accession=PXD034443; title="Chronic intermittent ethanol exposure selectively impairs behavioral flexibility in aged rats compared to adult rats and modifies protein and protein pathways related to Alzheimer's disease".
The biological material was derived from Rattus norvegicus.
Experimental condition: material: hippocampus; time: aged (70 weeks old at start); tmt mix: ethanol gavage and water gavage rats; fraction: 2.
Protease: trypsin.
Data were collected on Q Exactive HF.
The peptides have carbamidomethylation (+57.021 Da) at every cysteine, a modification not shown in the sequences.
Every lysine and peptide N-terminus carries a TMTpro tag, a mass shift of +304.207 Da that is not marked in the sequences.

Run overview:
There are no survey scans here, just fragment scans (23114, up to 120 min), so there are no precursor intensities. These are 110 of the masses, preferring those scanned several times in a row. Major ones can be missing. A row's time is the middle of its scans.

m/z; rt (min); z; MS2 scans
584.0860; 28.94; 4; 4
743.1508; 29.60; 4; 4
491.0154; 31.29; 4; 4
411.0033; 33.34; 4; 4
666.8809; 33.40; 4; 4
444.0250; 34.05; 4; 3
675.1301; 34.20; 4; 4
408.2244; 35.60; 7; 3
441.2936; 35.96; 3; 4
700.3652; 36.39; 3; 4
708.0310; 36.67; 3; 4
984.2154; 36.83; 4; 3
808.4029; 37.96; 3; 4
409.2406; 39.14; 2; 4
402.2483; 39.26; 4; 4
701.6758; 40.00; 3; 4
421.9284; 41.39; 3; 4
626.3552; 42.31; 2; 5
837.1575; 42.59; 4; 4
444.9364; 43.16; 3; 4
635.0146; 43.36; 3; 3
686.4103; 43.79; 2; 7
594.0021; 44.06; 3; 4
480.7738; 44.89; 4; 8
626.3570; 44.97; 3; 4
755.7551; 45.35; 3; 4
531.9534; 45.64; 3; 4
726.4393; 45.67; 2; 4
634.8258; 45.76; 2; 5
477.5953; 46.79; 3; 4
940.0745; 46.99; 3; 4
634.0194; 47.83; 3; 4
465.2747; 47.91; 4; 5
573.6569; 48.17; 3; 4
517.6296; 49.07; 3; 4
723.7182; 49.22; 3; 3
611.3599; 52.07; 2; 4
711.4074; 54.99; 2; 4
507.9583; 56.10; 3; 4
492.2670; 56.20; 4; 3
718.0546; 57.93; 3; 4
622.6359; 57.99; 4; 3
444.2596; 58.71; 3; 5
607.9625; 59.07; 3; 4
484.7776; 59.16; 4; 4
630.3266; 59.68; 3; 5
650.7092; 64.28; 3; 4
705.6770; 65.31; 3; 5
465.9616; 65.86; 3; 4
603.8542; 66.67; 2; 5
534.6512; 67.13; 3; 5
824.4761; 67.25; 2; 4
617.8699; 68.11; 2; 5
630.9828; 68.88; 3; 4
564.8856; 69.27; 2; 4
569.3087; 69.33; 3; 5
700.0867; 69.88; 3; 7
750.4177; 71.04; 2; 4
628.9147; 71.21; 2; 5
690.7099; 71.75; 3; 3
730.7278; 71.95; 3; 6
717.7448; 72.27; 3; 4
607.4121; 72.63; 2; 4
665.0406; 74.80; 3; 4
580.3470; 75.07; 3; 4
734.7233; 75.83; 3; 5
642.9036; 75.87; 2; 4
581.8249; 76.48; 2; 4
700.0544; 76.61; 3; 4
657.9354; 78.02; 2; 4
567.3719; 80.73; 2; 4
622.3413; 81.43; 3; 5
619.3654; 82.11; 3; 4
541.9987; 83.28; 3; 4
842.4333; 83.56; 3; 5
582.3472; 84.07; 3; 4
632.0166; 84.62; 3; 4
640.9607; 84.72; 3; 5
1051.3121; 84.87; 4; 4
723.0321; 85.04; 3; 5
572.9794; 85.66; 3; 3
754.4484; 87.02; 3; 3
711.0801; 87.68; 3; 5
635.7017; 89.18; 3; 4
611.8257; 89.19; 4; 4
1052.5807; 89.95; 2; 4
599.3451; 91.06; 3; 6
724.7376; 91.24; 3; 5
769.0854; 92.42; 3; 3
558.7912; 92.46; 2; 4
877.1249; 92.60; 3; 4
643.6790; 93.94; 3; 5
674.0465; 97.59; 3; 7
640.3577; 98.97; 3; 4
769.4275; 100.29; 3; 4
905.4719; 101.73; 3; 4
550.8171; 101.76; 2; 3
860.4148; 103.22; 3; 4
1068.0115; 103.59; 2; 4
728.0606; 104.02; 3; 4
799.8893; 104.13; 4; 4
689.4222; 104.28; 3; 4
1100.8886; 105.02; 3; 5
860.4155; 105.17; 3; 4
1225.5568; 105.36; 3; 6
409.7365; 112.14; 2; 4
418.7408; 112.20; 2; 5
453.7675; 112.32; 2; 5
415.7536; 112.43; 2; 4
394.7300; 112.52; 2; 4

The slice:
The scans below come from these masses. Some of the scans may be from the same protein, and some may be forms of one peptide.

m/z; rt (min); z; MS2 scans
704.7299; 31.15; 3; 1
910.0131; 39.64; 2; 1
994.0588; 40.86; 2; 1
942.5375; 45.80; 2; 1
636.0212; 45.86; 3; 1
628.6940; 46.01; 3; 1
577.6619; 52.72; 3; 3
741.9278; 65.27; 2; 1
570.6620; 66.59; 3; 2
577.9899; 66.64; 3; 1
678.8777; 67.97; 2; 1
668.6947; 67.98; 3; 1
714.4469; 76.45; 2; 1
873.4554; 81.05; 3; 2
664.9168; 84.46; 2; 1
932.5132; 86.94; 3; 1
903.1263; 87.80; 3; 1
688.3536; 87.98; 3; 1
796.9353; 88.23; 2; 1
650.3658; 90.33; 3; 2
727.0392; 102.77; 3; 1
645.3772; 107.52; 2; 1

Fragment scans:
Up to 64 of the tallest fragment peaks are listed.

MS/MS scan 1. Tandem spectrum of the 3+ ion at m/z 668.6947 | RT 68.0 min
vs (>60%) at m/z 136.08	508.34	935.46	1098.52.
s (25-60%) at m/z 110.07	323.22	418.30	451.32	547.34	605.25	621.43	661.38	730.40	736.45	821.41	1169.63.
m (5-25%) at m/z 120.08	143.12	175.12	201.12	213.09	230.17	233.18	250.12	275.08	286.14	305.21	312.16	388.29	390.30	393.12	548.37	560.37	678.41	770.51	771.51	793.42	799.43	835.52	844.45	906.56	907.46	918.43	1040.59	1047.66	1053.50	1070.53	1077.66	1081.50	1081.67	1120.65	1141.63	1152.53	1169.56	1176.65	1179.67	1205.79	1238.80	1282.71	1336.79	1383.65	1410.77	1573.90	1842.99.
Peaks accounted for:
imm. Y	136.08
internal-NC	275.08
internal-AVD	286.14
cleaved tag	305.21
a1+	390.30
b1+	418.30
y1+	451.32
y2+	508.34
b2+	547.34
y3+	621.43
b3+	661.38
y4+	736.45
a4+	793.42
b4+	821.41
y5+	835.52
y6+	906.56
a5+	907.46
b5-NH3+	918.43
b5+	935.46
a6+	1070.53
b6-NH3+	1081.50
b6+	1098.52
b7-NH3+	1152.53
b7+	1169.56
b9+	1383.65
Rank 1: LENCNYAVDLGK
Est. probability: 99%
Also possible: none in contention
From: Lymphocyte cytosolic protein 1 (Lcp1, A0A8I6G984)

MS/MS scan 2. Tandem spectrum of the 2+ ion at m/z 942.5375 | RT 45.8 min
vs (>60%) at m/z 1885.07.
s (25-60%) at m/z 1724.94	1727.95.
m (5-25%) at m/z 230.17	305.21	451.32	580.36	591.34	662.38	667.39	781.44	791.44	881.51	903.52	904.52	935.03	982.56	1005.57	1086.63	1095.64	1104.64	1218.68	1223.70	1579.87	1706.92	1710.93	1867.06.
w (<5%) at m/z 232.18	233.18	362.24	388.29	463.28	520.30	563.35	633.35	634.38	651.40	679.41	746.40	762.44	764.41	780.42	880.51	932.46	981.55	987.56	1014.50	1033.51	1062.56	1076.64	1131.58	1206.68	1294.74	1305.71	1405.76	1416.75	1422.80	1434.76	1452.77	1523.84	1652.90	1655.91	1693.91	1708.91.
Peaks accounted for:
cleaved tag	305.21
b1+	362.24
y1+	451.32
b2+	463.28
b3+	520.30
a4+	563.35
y2+	580.36
b4+	591.34
a5+	634.38
b5+	662.38
y3+	667.39
y4-NH3+	764.41
y4+	781.44
y5+	880.51
b7+	903.52
y6+	981.55
Rank 1: GTGAAQLTVNSEK
Est. probability: 99%
Also possible: none in contention
From: AP-3 complex subunit beta (Ap3b2, A0ABK0LE23)

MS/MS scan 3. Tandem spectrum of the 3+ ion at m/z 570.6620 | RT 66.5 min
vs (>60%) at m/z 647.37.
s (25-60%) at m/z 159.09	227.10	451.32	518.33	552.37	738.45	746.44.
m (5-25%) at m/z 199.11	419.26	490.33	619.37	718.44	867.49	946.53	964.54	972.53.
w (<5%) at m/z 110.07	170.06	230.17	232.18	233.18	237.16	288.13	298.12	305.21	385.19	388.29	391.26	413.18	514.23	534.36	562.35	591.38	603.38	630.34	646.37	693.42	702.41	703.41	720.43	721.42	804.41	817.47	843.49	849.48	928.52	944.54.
Peaks accounted for:
imm. W	159.09
internal-PE-CO	199.11
internal-PE	227.10
internal-WT	288.13
cleaved tag	305.21
a1+	391.26
internal-PEW	413.18
b1+	419.26
y1+	451.32
a2+	490.33
internal-PEWT	514.23
b2+	518.33
y2-H2O+	534.36
y2+	552.37
a3+	619.37
b3-NH3+	630.34
y8++	646.37
b3+	647.37
a4+	718.44
y3-H2O+	720.43
y3-NH3+	721.42
y3+	738.45
b4+	746.44
b5+	843.49
y4-H2O+	849.48
y4+	867.49
a6+	944.54
y5-H2O+	946.53
y5+	964.54
b6+	972.53
Rank 1: NVEVPEWTK
Est. probability: 99%
Also possible: none in contention
From: AP-3 complex subunit beta (Ap3b2, A0ABK0LE23)

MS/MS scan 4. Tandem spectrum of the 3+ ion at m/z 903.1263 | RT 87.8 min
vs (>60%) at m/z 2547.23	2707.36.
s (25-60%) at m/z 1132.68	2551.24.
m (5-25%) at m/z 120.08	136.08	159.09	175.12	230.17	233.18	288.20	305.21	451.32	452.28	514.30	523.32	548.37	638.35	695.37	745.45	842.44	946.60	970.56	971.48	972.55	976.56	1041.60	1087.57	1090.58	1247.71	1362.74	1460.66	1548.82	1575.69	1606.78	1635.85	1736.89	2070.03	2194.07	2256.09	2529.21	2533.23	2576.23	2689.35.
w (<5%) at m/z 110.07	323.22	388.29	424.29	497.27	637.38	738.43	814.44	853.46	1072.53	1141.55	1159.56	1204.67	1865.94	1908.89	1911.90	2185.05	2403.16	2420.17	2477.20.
Peaks accounted for:
imm. F	120.08
imm. W	159.09
y1+	175.12
y2+	288.20
cleaved tag	305.21
a1+	424.29
b1+	452.28
y4-NH3+	497.27
y4+	514.30
b2+	523.32
b3+	638.35
b4+	695.37
a5+	814.44
b5+	842.44
y5+	946.60
b6+	971.48
b7+	1072.53
y6+	1132.68
b8-H2O+	1141.55
b8+	1159.56
y7+	1247.71
y8+	1362.74
b10+	1460.66
y9+	1548.82
b11+	1575.69
y10+	1635.85
y11+	1736.89
y12+	1865.94
y14+	2070.03
y15+	2185.05
b13+	2194.07
y16+	2256.09
b15-NH3+	2403.16
b15+	2420.17
precursor+	2707.36
Rank 1: FADGFETSWDDWKPEIR
Est. probability: 99%
Also possible: none in contention
From: Bridge-like lipid transfer protein family member 1 (Bltp1, F1LVK0)

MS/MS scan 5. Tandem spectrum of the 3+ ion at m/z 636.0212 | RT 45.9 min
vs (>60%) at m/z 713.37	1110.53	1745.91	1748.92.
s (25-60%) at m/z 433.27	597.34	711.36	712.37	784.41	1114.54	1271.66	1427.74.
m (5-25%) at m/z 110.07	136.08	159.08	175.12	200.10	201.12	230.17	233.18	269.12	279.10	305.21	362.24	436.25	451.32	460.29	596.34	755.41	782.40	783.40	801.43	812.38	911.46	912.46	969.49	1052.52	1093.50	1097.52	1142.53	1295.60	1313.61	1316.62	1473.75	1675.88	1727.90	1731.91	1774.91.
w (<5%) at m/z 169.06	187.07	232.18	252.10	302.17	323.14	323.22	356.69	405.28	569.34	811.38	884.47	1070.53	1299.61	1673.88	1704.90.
Peaks accounted for: no assignments
Rank 1: no peptide assigned

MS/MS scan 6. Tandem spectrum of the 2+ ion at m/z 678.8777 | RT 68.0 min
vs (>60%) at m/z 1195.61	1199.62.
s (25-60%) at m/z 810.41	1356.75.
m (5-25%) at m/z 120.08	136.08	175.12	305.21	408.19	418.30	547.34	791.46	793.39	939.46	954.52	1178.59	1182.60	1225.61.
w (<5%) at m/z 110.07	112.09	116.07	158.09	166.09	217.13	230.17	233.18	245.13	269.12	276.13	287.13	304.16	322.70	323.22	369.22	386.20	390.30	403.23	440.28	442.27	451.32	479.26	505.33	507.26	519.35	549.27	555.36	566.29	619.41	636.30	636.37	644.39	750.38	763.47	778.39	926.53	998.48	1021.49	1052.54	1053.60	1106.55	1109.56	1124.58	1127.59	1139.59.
Peaks accounted for:
imm. R-NH3	112.09
imm. F	120.08
imm. Y	136.08
y1-NH3+	158.09
y1+	175.12
y2-NH3+	287.13
y2+	304.16
cleaved tag	305.21
y3-NH3+	386.20
a1+	390.30
y3+	403.23
internal-PFY	408.19
b1+	418.30
internal-PFYV	507.26
a2+	519.35
b2+	547.34
y4-NH3+	549.27
y4+	566.29
internal-PFYVE	636.30
b3+	644.39
a4+	763.47
b4+	791.46
y6-NH3+	793.39
y6+	810.41
a5+	926.53
y7+	939.46
b5+	954.52
b6+	1053.60
precursor+	1356.75
Rank 1: LEPFYVER
Est. probability: 99%
Also possible: none in contention
From: dipeptidyl-peptidase IV (Dpp8, A6J5D8)

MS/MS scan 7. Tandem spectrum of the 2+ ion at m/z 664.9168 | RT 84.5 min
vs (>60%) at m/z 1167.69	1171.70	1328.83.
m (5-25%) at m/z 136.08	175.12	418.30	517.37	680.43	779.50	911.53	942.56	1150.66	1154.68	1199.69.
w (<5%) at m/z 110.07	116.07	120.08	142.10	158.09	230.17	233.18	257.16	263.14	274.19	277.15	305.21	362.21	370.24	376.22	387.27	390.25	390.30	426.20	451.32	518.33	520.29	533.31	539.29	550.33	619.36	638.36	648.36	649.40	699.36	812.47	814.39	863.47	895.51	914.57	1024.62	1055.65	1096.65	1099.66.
Peaks accounted for:
imm. Y	136.08
y1-NH3+	158.09
y1+	175.12
y2-NH3+	257.16
y2+	274.19
cleaved tag	305.21
internal-VYV	362.21
y3-NH3+	370.24
internal-VYL	376.22
y3+	387.27
a1+	390.30
b1+	418.30
internal-YVY	426.20
b2+	517.37
y4-NH3+	533.31
internal-YVYL	539.29
y4+	550.33
y5+	649.40
b3+	680.43
b4+	779.50
y6+	812.47
y7+	911.53
a5+	914.57
b5+	942.56
b6+	1055.65
precursor+	1328.83
Rank 1: LVYVYLVR
Est. probability: 99%
Also possible: none in contention
From: AP-3 complex subunit beta (Ap3b2, A0ABK0LE23)

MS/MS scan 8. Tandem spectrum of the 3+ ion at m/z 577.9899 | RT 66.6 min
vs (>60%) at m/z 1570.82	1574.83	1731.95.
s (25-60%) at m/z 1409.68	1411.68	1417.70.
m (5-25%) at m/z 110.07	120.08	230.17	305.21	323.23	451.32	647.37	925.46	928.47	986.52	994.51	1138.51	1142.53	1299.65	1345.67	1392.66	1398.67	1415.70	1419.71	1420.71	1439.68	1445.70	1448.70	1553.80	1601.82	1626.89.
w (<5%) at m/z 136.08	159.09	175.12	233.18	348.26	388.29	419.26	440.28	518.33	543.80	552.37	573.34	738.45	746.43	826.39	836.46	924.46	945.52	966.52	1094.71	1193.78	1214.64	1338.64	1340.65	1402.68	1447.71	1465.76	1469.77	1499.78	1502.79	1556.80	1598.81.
Peaks accounted for:
imm. W	159.09
cleaved tag	305.21
b1+	419.26
y1+	451.32
b2+	518.33
y2+	552.37
b3+	647.37
y3+	738.45
b4+	746.43
a6+	966.52
y5+	986.52
b6+	994.51
y7+	1214.64
precursor+	1731.95
Rank 1: NVEVPEWTK with a sodium ion in place of a proton (+21.982 Da); the site is not settled
Est. probability: 40%
Also possible: none in contention
From: AP-3 complex subunit beta (Ap3b2, A0ABK0LE23), if the peptide is right

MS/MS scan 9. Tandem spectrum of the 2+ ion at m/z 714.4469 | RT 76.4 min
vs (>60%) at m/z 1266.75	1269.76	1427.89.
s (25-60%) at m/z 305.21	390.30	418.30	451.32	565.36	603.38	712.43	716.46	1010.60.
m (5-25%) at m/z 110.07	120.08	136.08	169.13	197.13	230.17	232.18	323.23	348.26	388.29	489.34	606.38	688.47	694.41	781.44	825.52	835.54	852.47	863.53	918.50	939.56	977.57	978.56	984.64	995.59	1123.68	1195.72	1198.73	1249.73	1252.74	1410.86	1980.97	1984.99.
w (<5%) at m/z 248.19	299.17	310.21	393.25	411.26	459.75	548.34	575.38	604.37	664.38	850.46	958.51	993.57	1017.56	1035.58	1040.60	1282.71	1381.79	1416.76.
Peaks accounted for:
imm. F	120.08
internal-ANL	299.17
cleaved tag	305.21
a1+	390.30
b1+	418.30
y1+	451.32
b2+	489.34
y2-NH3+	548.34
y2+	565.36
a3+	575.38
b3+	603.38
a4+	688.47
y3+	712.43
b4+	716.46
y4+	825.52
a5+	835.54
b5+	863.53
y5+	939.56
b6+	977.57
y6-NH3+	993.57
y6+	1010.60
precursor+	1427.89
Rank 1: IANLFNK
Est. probability: 99%
Also possible: none in contention
From: Lymphocyte cytosolic protein 1 (Lcp1, A0A8I6G984)

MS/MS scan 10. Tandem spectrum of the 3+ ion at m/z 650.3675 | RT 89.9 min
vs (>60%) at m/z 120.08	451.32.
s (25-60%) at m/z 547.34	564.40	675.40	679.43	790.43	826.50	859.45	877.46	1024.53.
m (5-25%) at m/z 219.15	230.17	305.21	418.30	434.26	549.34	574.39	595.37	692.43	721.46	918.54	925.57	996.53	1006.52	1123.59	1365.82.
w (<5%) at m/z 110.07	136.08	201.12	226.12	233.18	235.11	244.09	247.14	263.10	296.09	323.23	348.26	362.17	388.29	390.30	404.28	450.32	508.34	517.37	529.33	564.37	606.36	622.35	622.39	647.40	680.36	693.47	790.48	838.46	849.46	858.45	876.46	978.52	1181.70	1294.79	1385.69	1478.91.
Peaks accounted for:
imm. F	120.08
internal-FV-CO	219.15
internal-SF	235.11
internal-QD	244.09
internal-FV	247.14
internal-FD	263.10
cleaved tag	305.21
internal-VFD	362.17
b1+	434.26
y1+	451.32
b2-H2O+	529.33
b2+	547.34
y2+	564.40
a3+	647.40
b3+	675.40
y3+	679.43
b4+	790.43
y4+	826.50
a5+	849.46
b5-H2O+	859.45
b5+	877.46
y5+	925.57
a6+	996.53
b6-H2O+	1006.52
b6+	1024.53
b7+	1123.59
b9+	1385.69
Rank 1: ELQDSFVFDIK
Est. probability: 99%
Also possible: none in contention
From: GRB2-associated-binding protein 2 (Gab2, Q9EQH1)

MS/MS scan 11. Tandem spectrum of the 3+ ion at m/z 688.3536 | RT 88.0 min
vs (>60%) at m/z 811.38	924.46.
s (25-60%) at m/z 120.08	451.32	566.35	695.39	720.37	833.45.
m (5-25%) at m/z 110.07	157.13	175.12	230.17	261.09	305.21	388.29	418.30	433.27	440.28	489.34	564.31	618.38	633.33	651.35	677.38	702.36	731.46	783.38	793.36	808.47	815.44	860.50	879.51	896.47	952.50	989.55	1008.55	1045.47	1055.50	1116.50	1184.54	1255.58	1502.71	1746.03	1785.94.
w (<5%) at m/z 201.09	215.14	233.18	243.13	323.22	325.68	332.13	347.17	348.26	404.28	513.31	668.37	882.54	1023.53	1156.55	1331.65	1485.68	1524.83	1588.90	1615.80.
Peaks accounted for:
internal-EA	201.09
internal-LE-CO	215.14
internal-LE	243.13
internal-ME	261.09
cleaved tag	305.21
internal-MEA	332.13
b1+	433.27
y1+	451.32
b2+	564.31
y2+	566.35
b3-H2O+	633.33
b3+	651.35
y3-H2O+	677.38
y3+	695.39
a4+	783.38
b4-H2O+	793.36
y4+	808.47
b4+	811.38
y5+	879.51
a5+	896.47
b5+	924.46
y6+	1008.55
b6+	1055.50
a7+	1156.55
b7+	1184.54
b8+	1255.58
Rank 1: QMSCLMEALEDK
Est. probability: 99%
Also possible: none in contention
From: Golgi apparatus protein 1 (Glg1, Q62638)

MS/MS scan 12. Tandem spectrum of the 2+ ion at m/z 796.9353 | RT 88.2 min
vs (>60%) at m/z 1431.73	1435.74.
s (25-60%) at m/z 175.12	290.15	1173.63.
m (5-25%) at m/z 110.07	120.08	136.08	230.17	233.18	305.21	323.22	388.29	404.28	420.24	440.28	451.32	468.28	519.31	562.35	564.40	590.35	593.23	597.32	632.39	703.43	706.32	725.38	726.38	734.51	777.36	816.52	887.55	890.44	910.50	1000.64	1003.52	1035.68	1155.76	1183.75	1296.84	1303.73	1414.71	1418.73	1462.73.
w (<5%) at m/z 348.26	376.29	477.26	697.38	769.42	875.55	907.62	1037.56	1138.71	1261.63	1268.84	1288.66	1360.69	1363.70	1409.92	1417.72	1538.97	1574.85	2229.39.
Peaks accounted for:
y1+	175.12
y2+	290.15
cleaved tag	305.21
b1+	420.24
b2+	477.26
a3+	562.35
b3+	590.35
y5+	593.23
b4+	703.43
y6+	706.32
y7+	777.36
b5+	816.52
b6+	887.55
y8+	890.44
b7+	1000.64
y9+	1003.52
y11+	1173.63
b10+	1303.73
Rank 1: DGLILALGMDDR
Est. probability: 99%
Also possible: none in contention
From: Netrin receptor DCC (Dcc, Q63155)

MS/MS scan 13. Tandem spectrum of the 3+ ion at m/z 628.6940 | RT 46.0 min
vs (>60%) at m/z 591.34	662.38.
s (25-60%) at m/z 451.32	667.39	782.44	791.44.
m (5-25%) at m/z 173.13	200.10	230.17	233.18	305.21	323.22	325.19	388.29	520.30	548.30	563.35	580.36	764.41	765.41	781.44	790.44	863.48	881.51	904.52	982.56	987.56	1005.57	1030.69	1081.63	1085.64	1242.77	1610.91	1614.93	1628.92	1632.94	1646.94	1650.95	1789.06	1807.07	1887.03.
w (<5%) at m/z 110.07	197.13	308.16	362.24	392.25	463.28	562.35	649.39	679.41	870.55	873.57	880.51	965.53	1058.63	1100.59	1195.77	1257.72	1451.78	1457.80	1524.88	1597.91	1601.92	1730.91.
Same neutral mass as scan 2, in a different charge state and at about the same time. Shared peaks include that scan's b3+, b4+, b5+, y1+, y2+, y3+, y4+ and y5+.
Peaks accounted for:
internal-AQ	200.10
cleaved tag	305.21
b1+	362.24
y1+	451.32
b2+	463.28
b3+	520.30
y2-H2O+	562.35
a4+	563.35
y2+	580.36
b4+	591.34
y3-H2O+	649.39
b5+	662.38
y3+	667.39
y4-NH3+	764.41
y4+	781.44
b6+	790.44
y5-NH3+	863.48
y5+	880.51
Rank 1: GTGAAQLTVNSEK
Est. probability: 99%
Also possible: none in contention
From: AP-3 complex subunit beta (Ap3b2, A0ABK0LE23)

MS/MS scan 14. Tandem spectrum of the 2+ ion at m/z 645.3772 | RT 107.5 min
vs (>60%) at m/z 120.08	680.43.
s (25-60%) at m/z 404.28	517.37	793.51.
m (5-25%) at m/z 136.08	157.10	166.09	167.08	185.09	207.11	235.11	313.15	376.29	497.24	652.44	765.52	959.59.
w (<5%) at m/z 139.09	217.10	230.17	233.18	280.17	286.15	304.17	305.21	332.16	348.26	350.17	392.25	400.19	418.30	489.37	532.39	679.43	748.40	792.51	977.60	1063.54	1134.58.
Peaks accounted for:
imm. F	120.08
imm. Y	136.08
internal-PS-CO	157.10
y1+	166.09
internal-PS-H2O	167.08
internal-PS	185.09
internal-SF-CO	207.11
internal-SF-H2O	217.10
internal-SF	235.11
cleaved tag	305.21
y2+	313.15
internal-PSF	332.16
a1+	376.29
y3+	400.19
b1+	404.28
a2+	489.37
y4+	497.24
b2+	517.37
a3+	652.44
b3+	680.43
a4+	765.52
b4+	793.51
b6-H2O+	959.59
b6+	977.60
Rank 1: VLYLPSFF
Est. probability: 99%
Also possible: none in contention
From: Mitochondrial carrier homolog 1 (Mtch1, B0BN30)

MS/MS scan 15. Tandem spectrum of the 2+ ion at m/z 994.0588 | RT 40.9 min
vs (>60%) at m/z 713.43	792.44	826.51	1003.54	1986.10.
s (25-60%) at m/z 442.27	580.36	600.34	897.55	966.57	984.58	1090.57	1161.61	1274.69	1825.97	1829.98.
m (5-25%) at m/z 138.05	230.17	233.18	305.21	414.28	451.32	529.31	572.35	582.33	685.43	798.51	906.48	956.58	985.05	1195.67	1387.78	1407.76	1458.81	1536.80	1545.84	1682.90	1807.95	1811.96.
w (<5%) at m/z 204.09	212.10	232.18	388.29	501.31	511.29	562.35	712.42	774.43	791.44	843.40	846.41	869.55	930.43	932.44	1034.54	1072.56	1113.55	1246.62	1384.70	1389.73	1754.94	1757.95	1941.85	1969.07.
Peaks accounted for:
internal-PN	212.10
cleaved tag	305.21
a1+	414.28
b1+	442.27
y1+	451.32
a2+	501.31
b2-H2O+	511.29
b2+	529.31
y2-H2O+	562.35
a3+	572.35
y2+	580.36
b3-H2O+	582.33
b3+	600.34
a4+	685.43
b4+	713.43
y4-H2O+	774.43
y4+	792.44
a5+	798.51
b5+	826.51
a6+	869.55
b6+	897.55
y5+	906.48
a7+	956.58
b7-H2O+	966.57
b7+	984.58
precursor-H2O++	985.05
y6+	1003.54
y7-H2O+	1072.56
y7+	1090.57
y8+	1161.61
b9+	1195.67
y9+	1274.69
y10+	1387.78
b11+	1407.76
y11+	1458.81
b12+	1536.80
y12+	1545.84
Rank 1: HSAILASPNPDEK
Est. probability: 99%
Also possible: none in contention
From: Syntaxin-1A (Stx1a, P32851)

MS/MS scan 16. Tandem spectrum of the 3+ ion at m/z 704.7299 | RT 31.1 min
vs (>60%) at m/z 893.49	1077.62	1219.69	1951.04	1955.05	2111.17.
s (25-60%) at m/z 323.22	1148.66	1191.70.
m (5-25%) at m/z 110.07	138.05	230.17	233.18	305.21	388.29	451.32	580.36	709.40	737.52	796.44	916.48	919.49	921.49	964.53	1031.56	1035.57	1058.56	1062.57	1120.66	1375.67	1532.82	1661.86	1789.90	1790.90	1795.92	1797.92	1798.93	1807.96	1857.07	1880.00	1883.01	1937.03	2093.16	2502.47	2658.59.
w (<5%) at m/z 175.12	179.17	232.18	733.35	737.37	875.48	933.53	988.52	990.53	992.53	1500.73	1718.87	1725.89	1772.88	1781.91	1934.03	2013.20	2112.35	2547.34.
Peaks accounted for:
cleaved tag	305.21
y1+	451.32
y2+	580.36
y3+	709.40
b1+	737.52
y4+	796.44
y5-H2O+	875.48
y5+	893.49
y6+	964.53
y7+	1035.57
b5+	1077.62
a6+	1120.66
b6+	1148.66
a7+	1191.70
b7+	1219.69
y11+	1375.67
b10+	1532.82
b11+	1661.86
Rank 1: KGE(-18.01)GDAAPSEEK
Est. probability: 45%
Also possible: KGEGD(-18.01)AAPSEEK (45%)
Too few site-determining ions to place the modification firmly.
From: Neuromodulin (Gap43, P07936)

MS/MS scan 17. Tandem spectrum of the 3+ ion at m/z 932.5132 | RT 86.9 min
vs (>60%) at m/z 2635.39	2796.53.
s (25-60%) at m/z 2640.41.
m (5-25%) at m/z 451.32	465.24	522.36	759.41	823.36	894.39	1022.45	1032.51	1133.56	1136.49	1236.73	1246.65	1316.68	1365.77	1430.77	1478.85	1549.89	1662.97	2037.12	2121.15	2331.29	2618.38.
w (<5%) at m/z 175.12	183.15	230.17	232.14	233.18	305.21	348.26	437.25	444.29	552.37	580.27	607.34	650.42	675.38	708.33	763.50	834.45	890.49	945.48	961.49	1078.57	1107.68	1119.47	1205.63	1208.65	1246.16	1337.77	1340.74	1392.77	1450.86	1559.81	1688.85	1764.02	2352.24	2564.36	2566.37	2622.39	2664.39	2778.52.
Peaks accounted for:
y1+	175.12
y2+	232.14
cleaved tag	305.21
a1+	437.25
y4+	444.29
b1+	465.24
b3+	675.38
y6+	759.41
y8+	945.48
y9+	1032.51
b4+	1107.68
y10+	1133.56
b5+	1236.73
y11+	1246.65
a6+	1337.77
b6+	1365.77
y13+	1430.77
a7+	1450.86
b7+	1478.85
b8+	1549.89
y14+	1559.81
b9+	1662.97
y15+	1688.85
b10+	1764.02
b13+	2037.12
y16+	2121.15
y18+	2331.29
b15+	2352.24
Rank 1: CPIKEEIAITSGEWEVLGR
Est. probability: 99%
Also possible: none in contention
From: dipeptidyl-peptidase IV (Dpp8, A6J5D8)

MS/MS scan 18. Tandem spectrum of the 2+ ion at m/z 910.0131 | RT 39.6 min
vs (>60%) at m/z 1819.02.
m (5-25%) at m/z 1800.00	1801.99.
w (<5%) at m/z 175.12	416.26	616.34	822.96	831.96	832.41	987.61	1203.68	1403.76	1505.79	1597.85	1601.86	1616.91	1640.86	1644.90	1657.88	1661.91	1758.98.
Peaks accounted for:
y1+	175.12
y3+	416.26
y5+	616.34
b9++	822.96
y7+	832.41
b3+	987.61
b5+	1203.68
b7+	1403.76
a9+	1616.91
b9+	1644.90
precursor+	1819.02
Rank 1: LKDSEAELQR with a sodium ion in place of a proton (+21.982 Da) (unlocalised)
Est. probability: 40%
Also possible: none in contention
From: Septin-7 (Septin7, Q9WVC0), if the peptide is right

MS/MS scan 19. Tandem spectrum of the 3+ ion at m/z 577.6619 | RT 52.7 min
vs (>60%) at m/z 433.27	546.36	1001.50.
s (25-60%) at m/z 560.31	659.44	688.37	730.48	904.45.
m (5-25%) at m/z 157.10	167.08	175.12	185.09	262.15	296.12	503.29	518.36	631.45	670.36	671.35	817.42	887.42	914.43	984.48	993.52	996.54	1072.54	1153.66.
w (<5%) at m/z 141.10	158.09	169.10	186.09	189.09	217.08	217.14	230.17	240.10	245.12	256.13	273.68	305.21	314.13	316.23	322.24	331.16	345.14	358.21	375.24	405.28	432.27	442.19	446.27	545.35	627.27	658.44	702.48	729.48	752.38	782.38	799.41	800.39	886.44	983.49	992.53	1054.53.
Peaks accounted for:
internal-AP-CO	141.10
internal-PS-CO	157.10
y1-NH3+	158.09
internal-PS-H2O	167.08
internal-AP	169.10
y1+	175.12
internal-PS	185.09
internal-QG	186.09
internal-SE-CO	189.09
internal-SE	217.08
y2-NH3+	245.12
internal-APS	256.13
y2+	262.15
internal-PSE-H2O	296.12
cleaved tag	305.21
internal-PSE	314.13
internal-SEQ	345.14
y3-NH3+	358.21
y3+	375.24
a1+	405.28
b1+	433.27
internal-PSEQ	442.19
y4+	446.27
y5+	503.29
a2+	518.36
b2+	546.36
y6+	560.31
a3+	631.45
b3+	659.44
y7-H2O+	670.36
y7-NH3+	671.35
y7+	688.37
a4+	702.48
b4+	730.48
y8-H2O+	799.41
y8-NH3+	800.39
y8+	817.42
y9-H2O+	886.44
y9-NH3+	887.42
y9+	904.45
y10-H2O+	983.49
y10-NH3+	984.48
y10+	1001.50
y11-H2O+	1054.53
y11+	1072.54
b8-H2O+	1153.66
Rank 1: QLIAPSEQGGALSR
Est. probability: 99%
Also possible: none in contention
From: AP-3 complex subunit beta (Ap3b2, A0ABK0LE23)

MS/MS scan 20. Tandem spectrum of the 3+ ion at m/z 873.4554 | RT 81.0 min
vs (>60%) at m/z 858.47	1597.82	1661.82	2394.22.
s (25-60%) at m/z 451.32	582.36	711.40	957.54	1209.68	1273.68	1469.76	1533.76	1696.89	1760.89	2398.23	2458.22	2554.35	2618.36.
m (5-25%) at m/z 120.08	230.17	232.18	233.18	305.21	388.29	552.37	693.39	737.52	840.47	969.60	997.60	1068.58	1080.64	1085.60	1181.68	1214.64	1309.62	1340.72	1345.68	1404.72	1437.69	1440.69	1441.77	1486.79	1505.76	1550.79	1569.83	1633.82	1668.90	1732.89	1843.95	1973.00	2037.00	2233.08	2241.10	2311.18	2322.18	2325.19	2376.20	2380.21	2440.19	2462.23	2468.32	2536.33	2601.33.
Peaks accounted for:
imm. F	120.08
cleaved tag	305.21
y1+	451.32
y2+	582.36
y3-H2O+	693.39
y3+	711.40
b1+	737.52
y4-H2O+	840.47
y4+	858.47
y5+	957.54
a3+	969.60
b3+	997.60
y6-NH3+	1068.58
b4-CH4SO+	1080.64
y6+	1085.60
b5-CH4SO+	1209.68
y7+	1214.64
b5+	1273.68
b6-CH4SO+	1340.72
y8+	1345.68
b6+	1404.72
b7-CH4SO+	1469.76
a7+	1505.76
b7+	1533.76
b8-CH4SO+	1597.82
a8+	1633.82
b8+	1661.82
b9-CH4SO+	1696.89
a9+	1732.89
b9+	1760.89
b10-CH4SO+	1843.95
b11-CH4SO+	1973.00
b11+	2037.00
precursor+	2618.36
Rank 1: KMEM(+15.99)EMEQVFEMK
Est. probability: 98%
Also possible: none in contention
From: Septin-7 (Septin7, Q9WVC0)

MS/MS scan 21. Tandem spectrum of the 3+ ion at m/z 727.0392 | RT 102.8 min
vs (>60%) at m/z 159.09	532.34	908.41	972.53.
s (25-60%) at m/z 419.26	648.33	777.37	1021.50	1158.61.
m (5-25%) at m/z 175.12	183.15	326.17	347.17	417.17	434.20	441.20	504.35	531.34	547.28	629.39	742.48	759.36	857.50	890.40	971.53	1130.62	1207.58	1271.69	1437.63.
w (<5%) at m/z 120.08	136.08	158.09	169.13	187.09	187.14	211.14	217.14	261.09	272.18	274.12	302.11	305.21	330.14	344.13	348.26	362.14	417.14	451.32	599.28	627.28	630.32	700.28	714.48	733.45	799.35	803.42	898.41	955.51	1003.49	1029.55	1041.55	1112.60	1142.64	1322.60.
Peaks accounted for:
y1-NH3+	158.09
imm. W	159.09
y1+	175.12
internal-IP-CO	183.15
internal-IP	211.14
internal-ME	261.09
internal-DW-CO	274.12
internal-DW	302.11
cleaved tag	305.21
internal-PID	326.17
y3-NH3+	330.14
internal-MET-H2O	344.13
y3+	347.17
internal-MET	362.14
internal-DDW	417.14
y4-NH3+	417.17
b1+	419.26
y4+	434.20
internal-PIDD	441.20
a2+	504.35
b2+	532.34
y5+	547.28
internal-PIDDW	627.28
b3+	629.39
y6-H2O+	630.32
y6+	648.33
a4+	714.48
b4+	742.48
y7-H2O+	759.36
y7+	777.37
b5+	857.50
y8-H2O+	890.40
y8+	908.41
b6-NH3+	955.51
b6+	972.53
y9-H2O+	1003.49
y9+	1021.50
a7+	1130.62
b7+	1158.61
y10+	1207.58
b8+	1271.69
y11+	1322.60
y12+	1437.63
Rank 1: NIPIDDWIMETISGDR
Est. probability: 99%
Also possible: none in contention
From: Netrin receptor DCC (Dcc, Q63155)

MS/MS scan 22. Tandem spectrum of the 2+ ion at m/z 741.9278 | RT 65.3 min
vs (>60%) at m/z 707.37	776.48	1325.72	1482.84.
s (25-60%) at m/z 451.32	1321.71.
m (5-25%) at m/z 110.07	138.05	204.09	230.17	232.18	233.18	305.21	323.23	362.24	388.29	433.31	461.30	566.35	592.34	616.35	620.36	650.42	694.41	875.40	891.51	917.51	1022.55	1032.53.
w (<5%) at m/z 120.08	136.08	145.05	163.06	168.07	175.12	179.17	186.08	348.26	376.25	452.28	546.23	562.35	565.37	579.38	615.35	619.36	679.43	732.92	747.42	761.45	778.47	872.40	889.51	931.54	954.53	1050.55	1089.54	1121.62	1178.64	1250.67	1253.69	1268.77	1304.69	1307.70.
Peaks accounted for:
cleaved tag	305.21
b1+	362.24
a2+	433.31
y1+	451.32
b2+	461.30
y2+	566.35
b3+	592.34
y3+	679.43
b4+	707.37
precursor-H2O++	732.92
y4+	776.48
a6+	889.51
y5+	891.51
b6+	917.51
y6+	1022.55
b7+	1032.53
y7+	1121.62
precursor+	1482.84
Rank 1: GVMDPLDK
Est. probability: 99%
Also possible: none in contention
From: Bridge-like lipid transfer protein family member 1 (Bltp1, F1LVK0)

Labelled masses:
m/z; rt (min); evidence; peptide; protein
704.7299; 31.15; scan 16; KGE(-18.01)GDAAPSEEK (site uncertain); Gap43
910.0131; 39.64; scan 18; LKDSEAELQR, carrying a sodium ion in place of a proton (+21.982 Da) at an undetermined site (only a guess); Septin7, if the peptide is right
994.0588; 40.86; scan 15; HSAILASPNPDEK; Stx1a
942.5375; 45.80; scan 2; GTGAAQLTVNSEK; Ap3b2
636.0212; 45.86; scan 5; unknown; -
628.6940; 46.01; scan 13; GTGAAQLTVNSEK; Ap3b2
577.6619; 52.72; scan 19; QLIAPSEQGGALSR; Ap3b2
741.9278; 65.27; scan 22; GVMDPLDK; Bltp1
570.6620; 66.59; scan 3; NVEVPEWTK; Ap3b2
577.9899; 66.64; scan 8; NVEVPEWTK plus a sodium ion in place of a proton (+21.982 Da), site not determined (only a guess); Ap3b2, if the peptide is right
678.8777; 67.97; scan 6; LEPFYVER; Dpp8
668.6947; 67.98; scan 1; LENCNYAVDLGK; Lcp1
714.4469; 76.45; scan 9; IANLFNK; Lcp1
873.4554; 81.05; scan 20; KMEM(+15.99)EMEQVFEMK; Septin7
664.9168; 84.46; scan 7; LVYVYLVR; Ap3b2
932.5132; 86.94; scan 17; CPIKEEIAITSGEWEVLGR; Dpp8
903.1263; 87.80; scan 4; FADGFETSWDDWKPEIR; Bltp1
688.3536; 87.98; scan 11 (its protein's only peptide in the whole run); QMSCLMEALEDK; Glg1 (rests on one peptide)
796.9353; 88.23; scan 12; DGLILALGMDDR; Dcc
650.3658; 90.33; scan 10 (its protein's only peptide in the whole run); ELQDSFVFDIK; Gab2 (rests on one peptide)
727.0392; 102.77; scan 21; NIPIDDWIMETISGDR; Dcc
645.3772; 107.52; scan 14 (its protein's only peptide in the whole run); VLYLPSFF; Mtch1 (rests on one peptide)

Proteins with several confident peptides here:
- Scans 1 and 9: 2 peptides of Lymphocyte cytosolic protein 1 (Lcp1, A0A8I6G984). These scans cover residues 459-465 and 549-560 of its 719 residues.
- Scans 2, 3, 7, 13 and 19: 4 peptides of AP-3 complex subunit beta (Ap3b2, A0ABK0LE23). These scans cover residues 135-142, 627-640, 698-706 and 1096-1108 of its 1125 residues. Scan 8 may belong here too.
- Scans 4 and 22: 2 peptides of Bridge-like lipid transfer protein family member 1 (Bltp1, F1LVK0). These scans cover residues 3377-3393 and 5008-5015 of its 5042 residues.
- Scans 6 and 17: 2 peptides of dipeptidyl-peptidase IV (Dpp8, A6J5D8). These scans cover residues 42-49 and 500-518 of its 892 residues.
- Scans 12 and 21: 2 peptides of Netrin receptor DCC (Dcc, Q63155). These scans cover residues 77-88 and 989-1004 of its 1445 residues.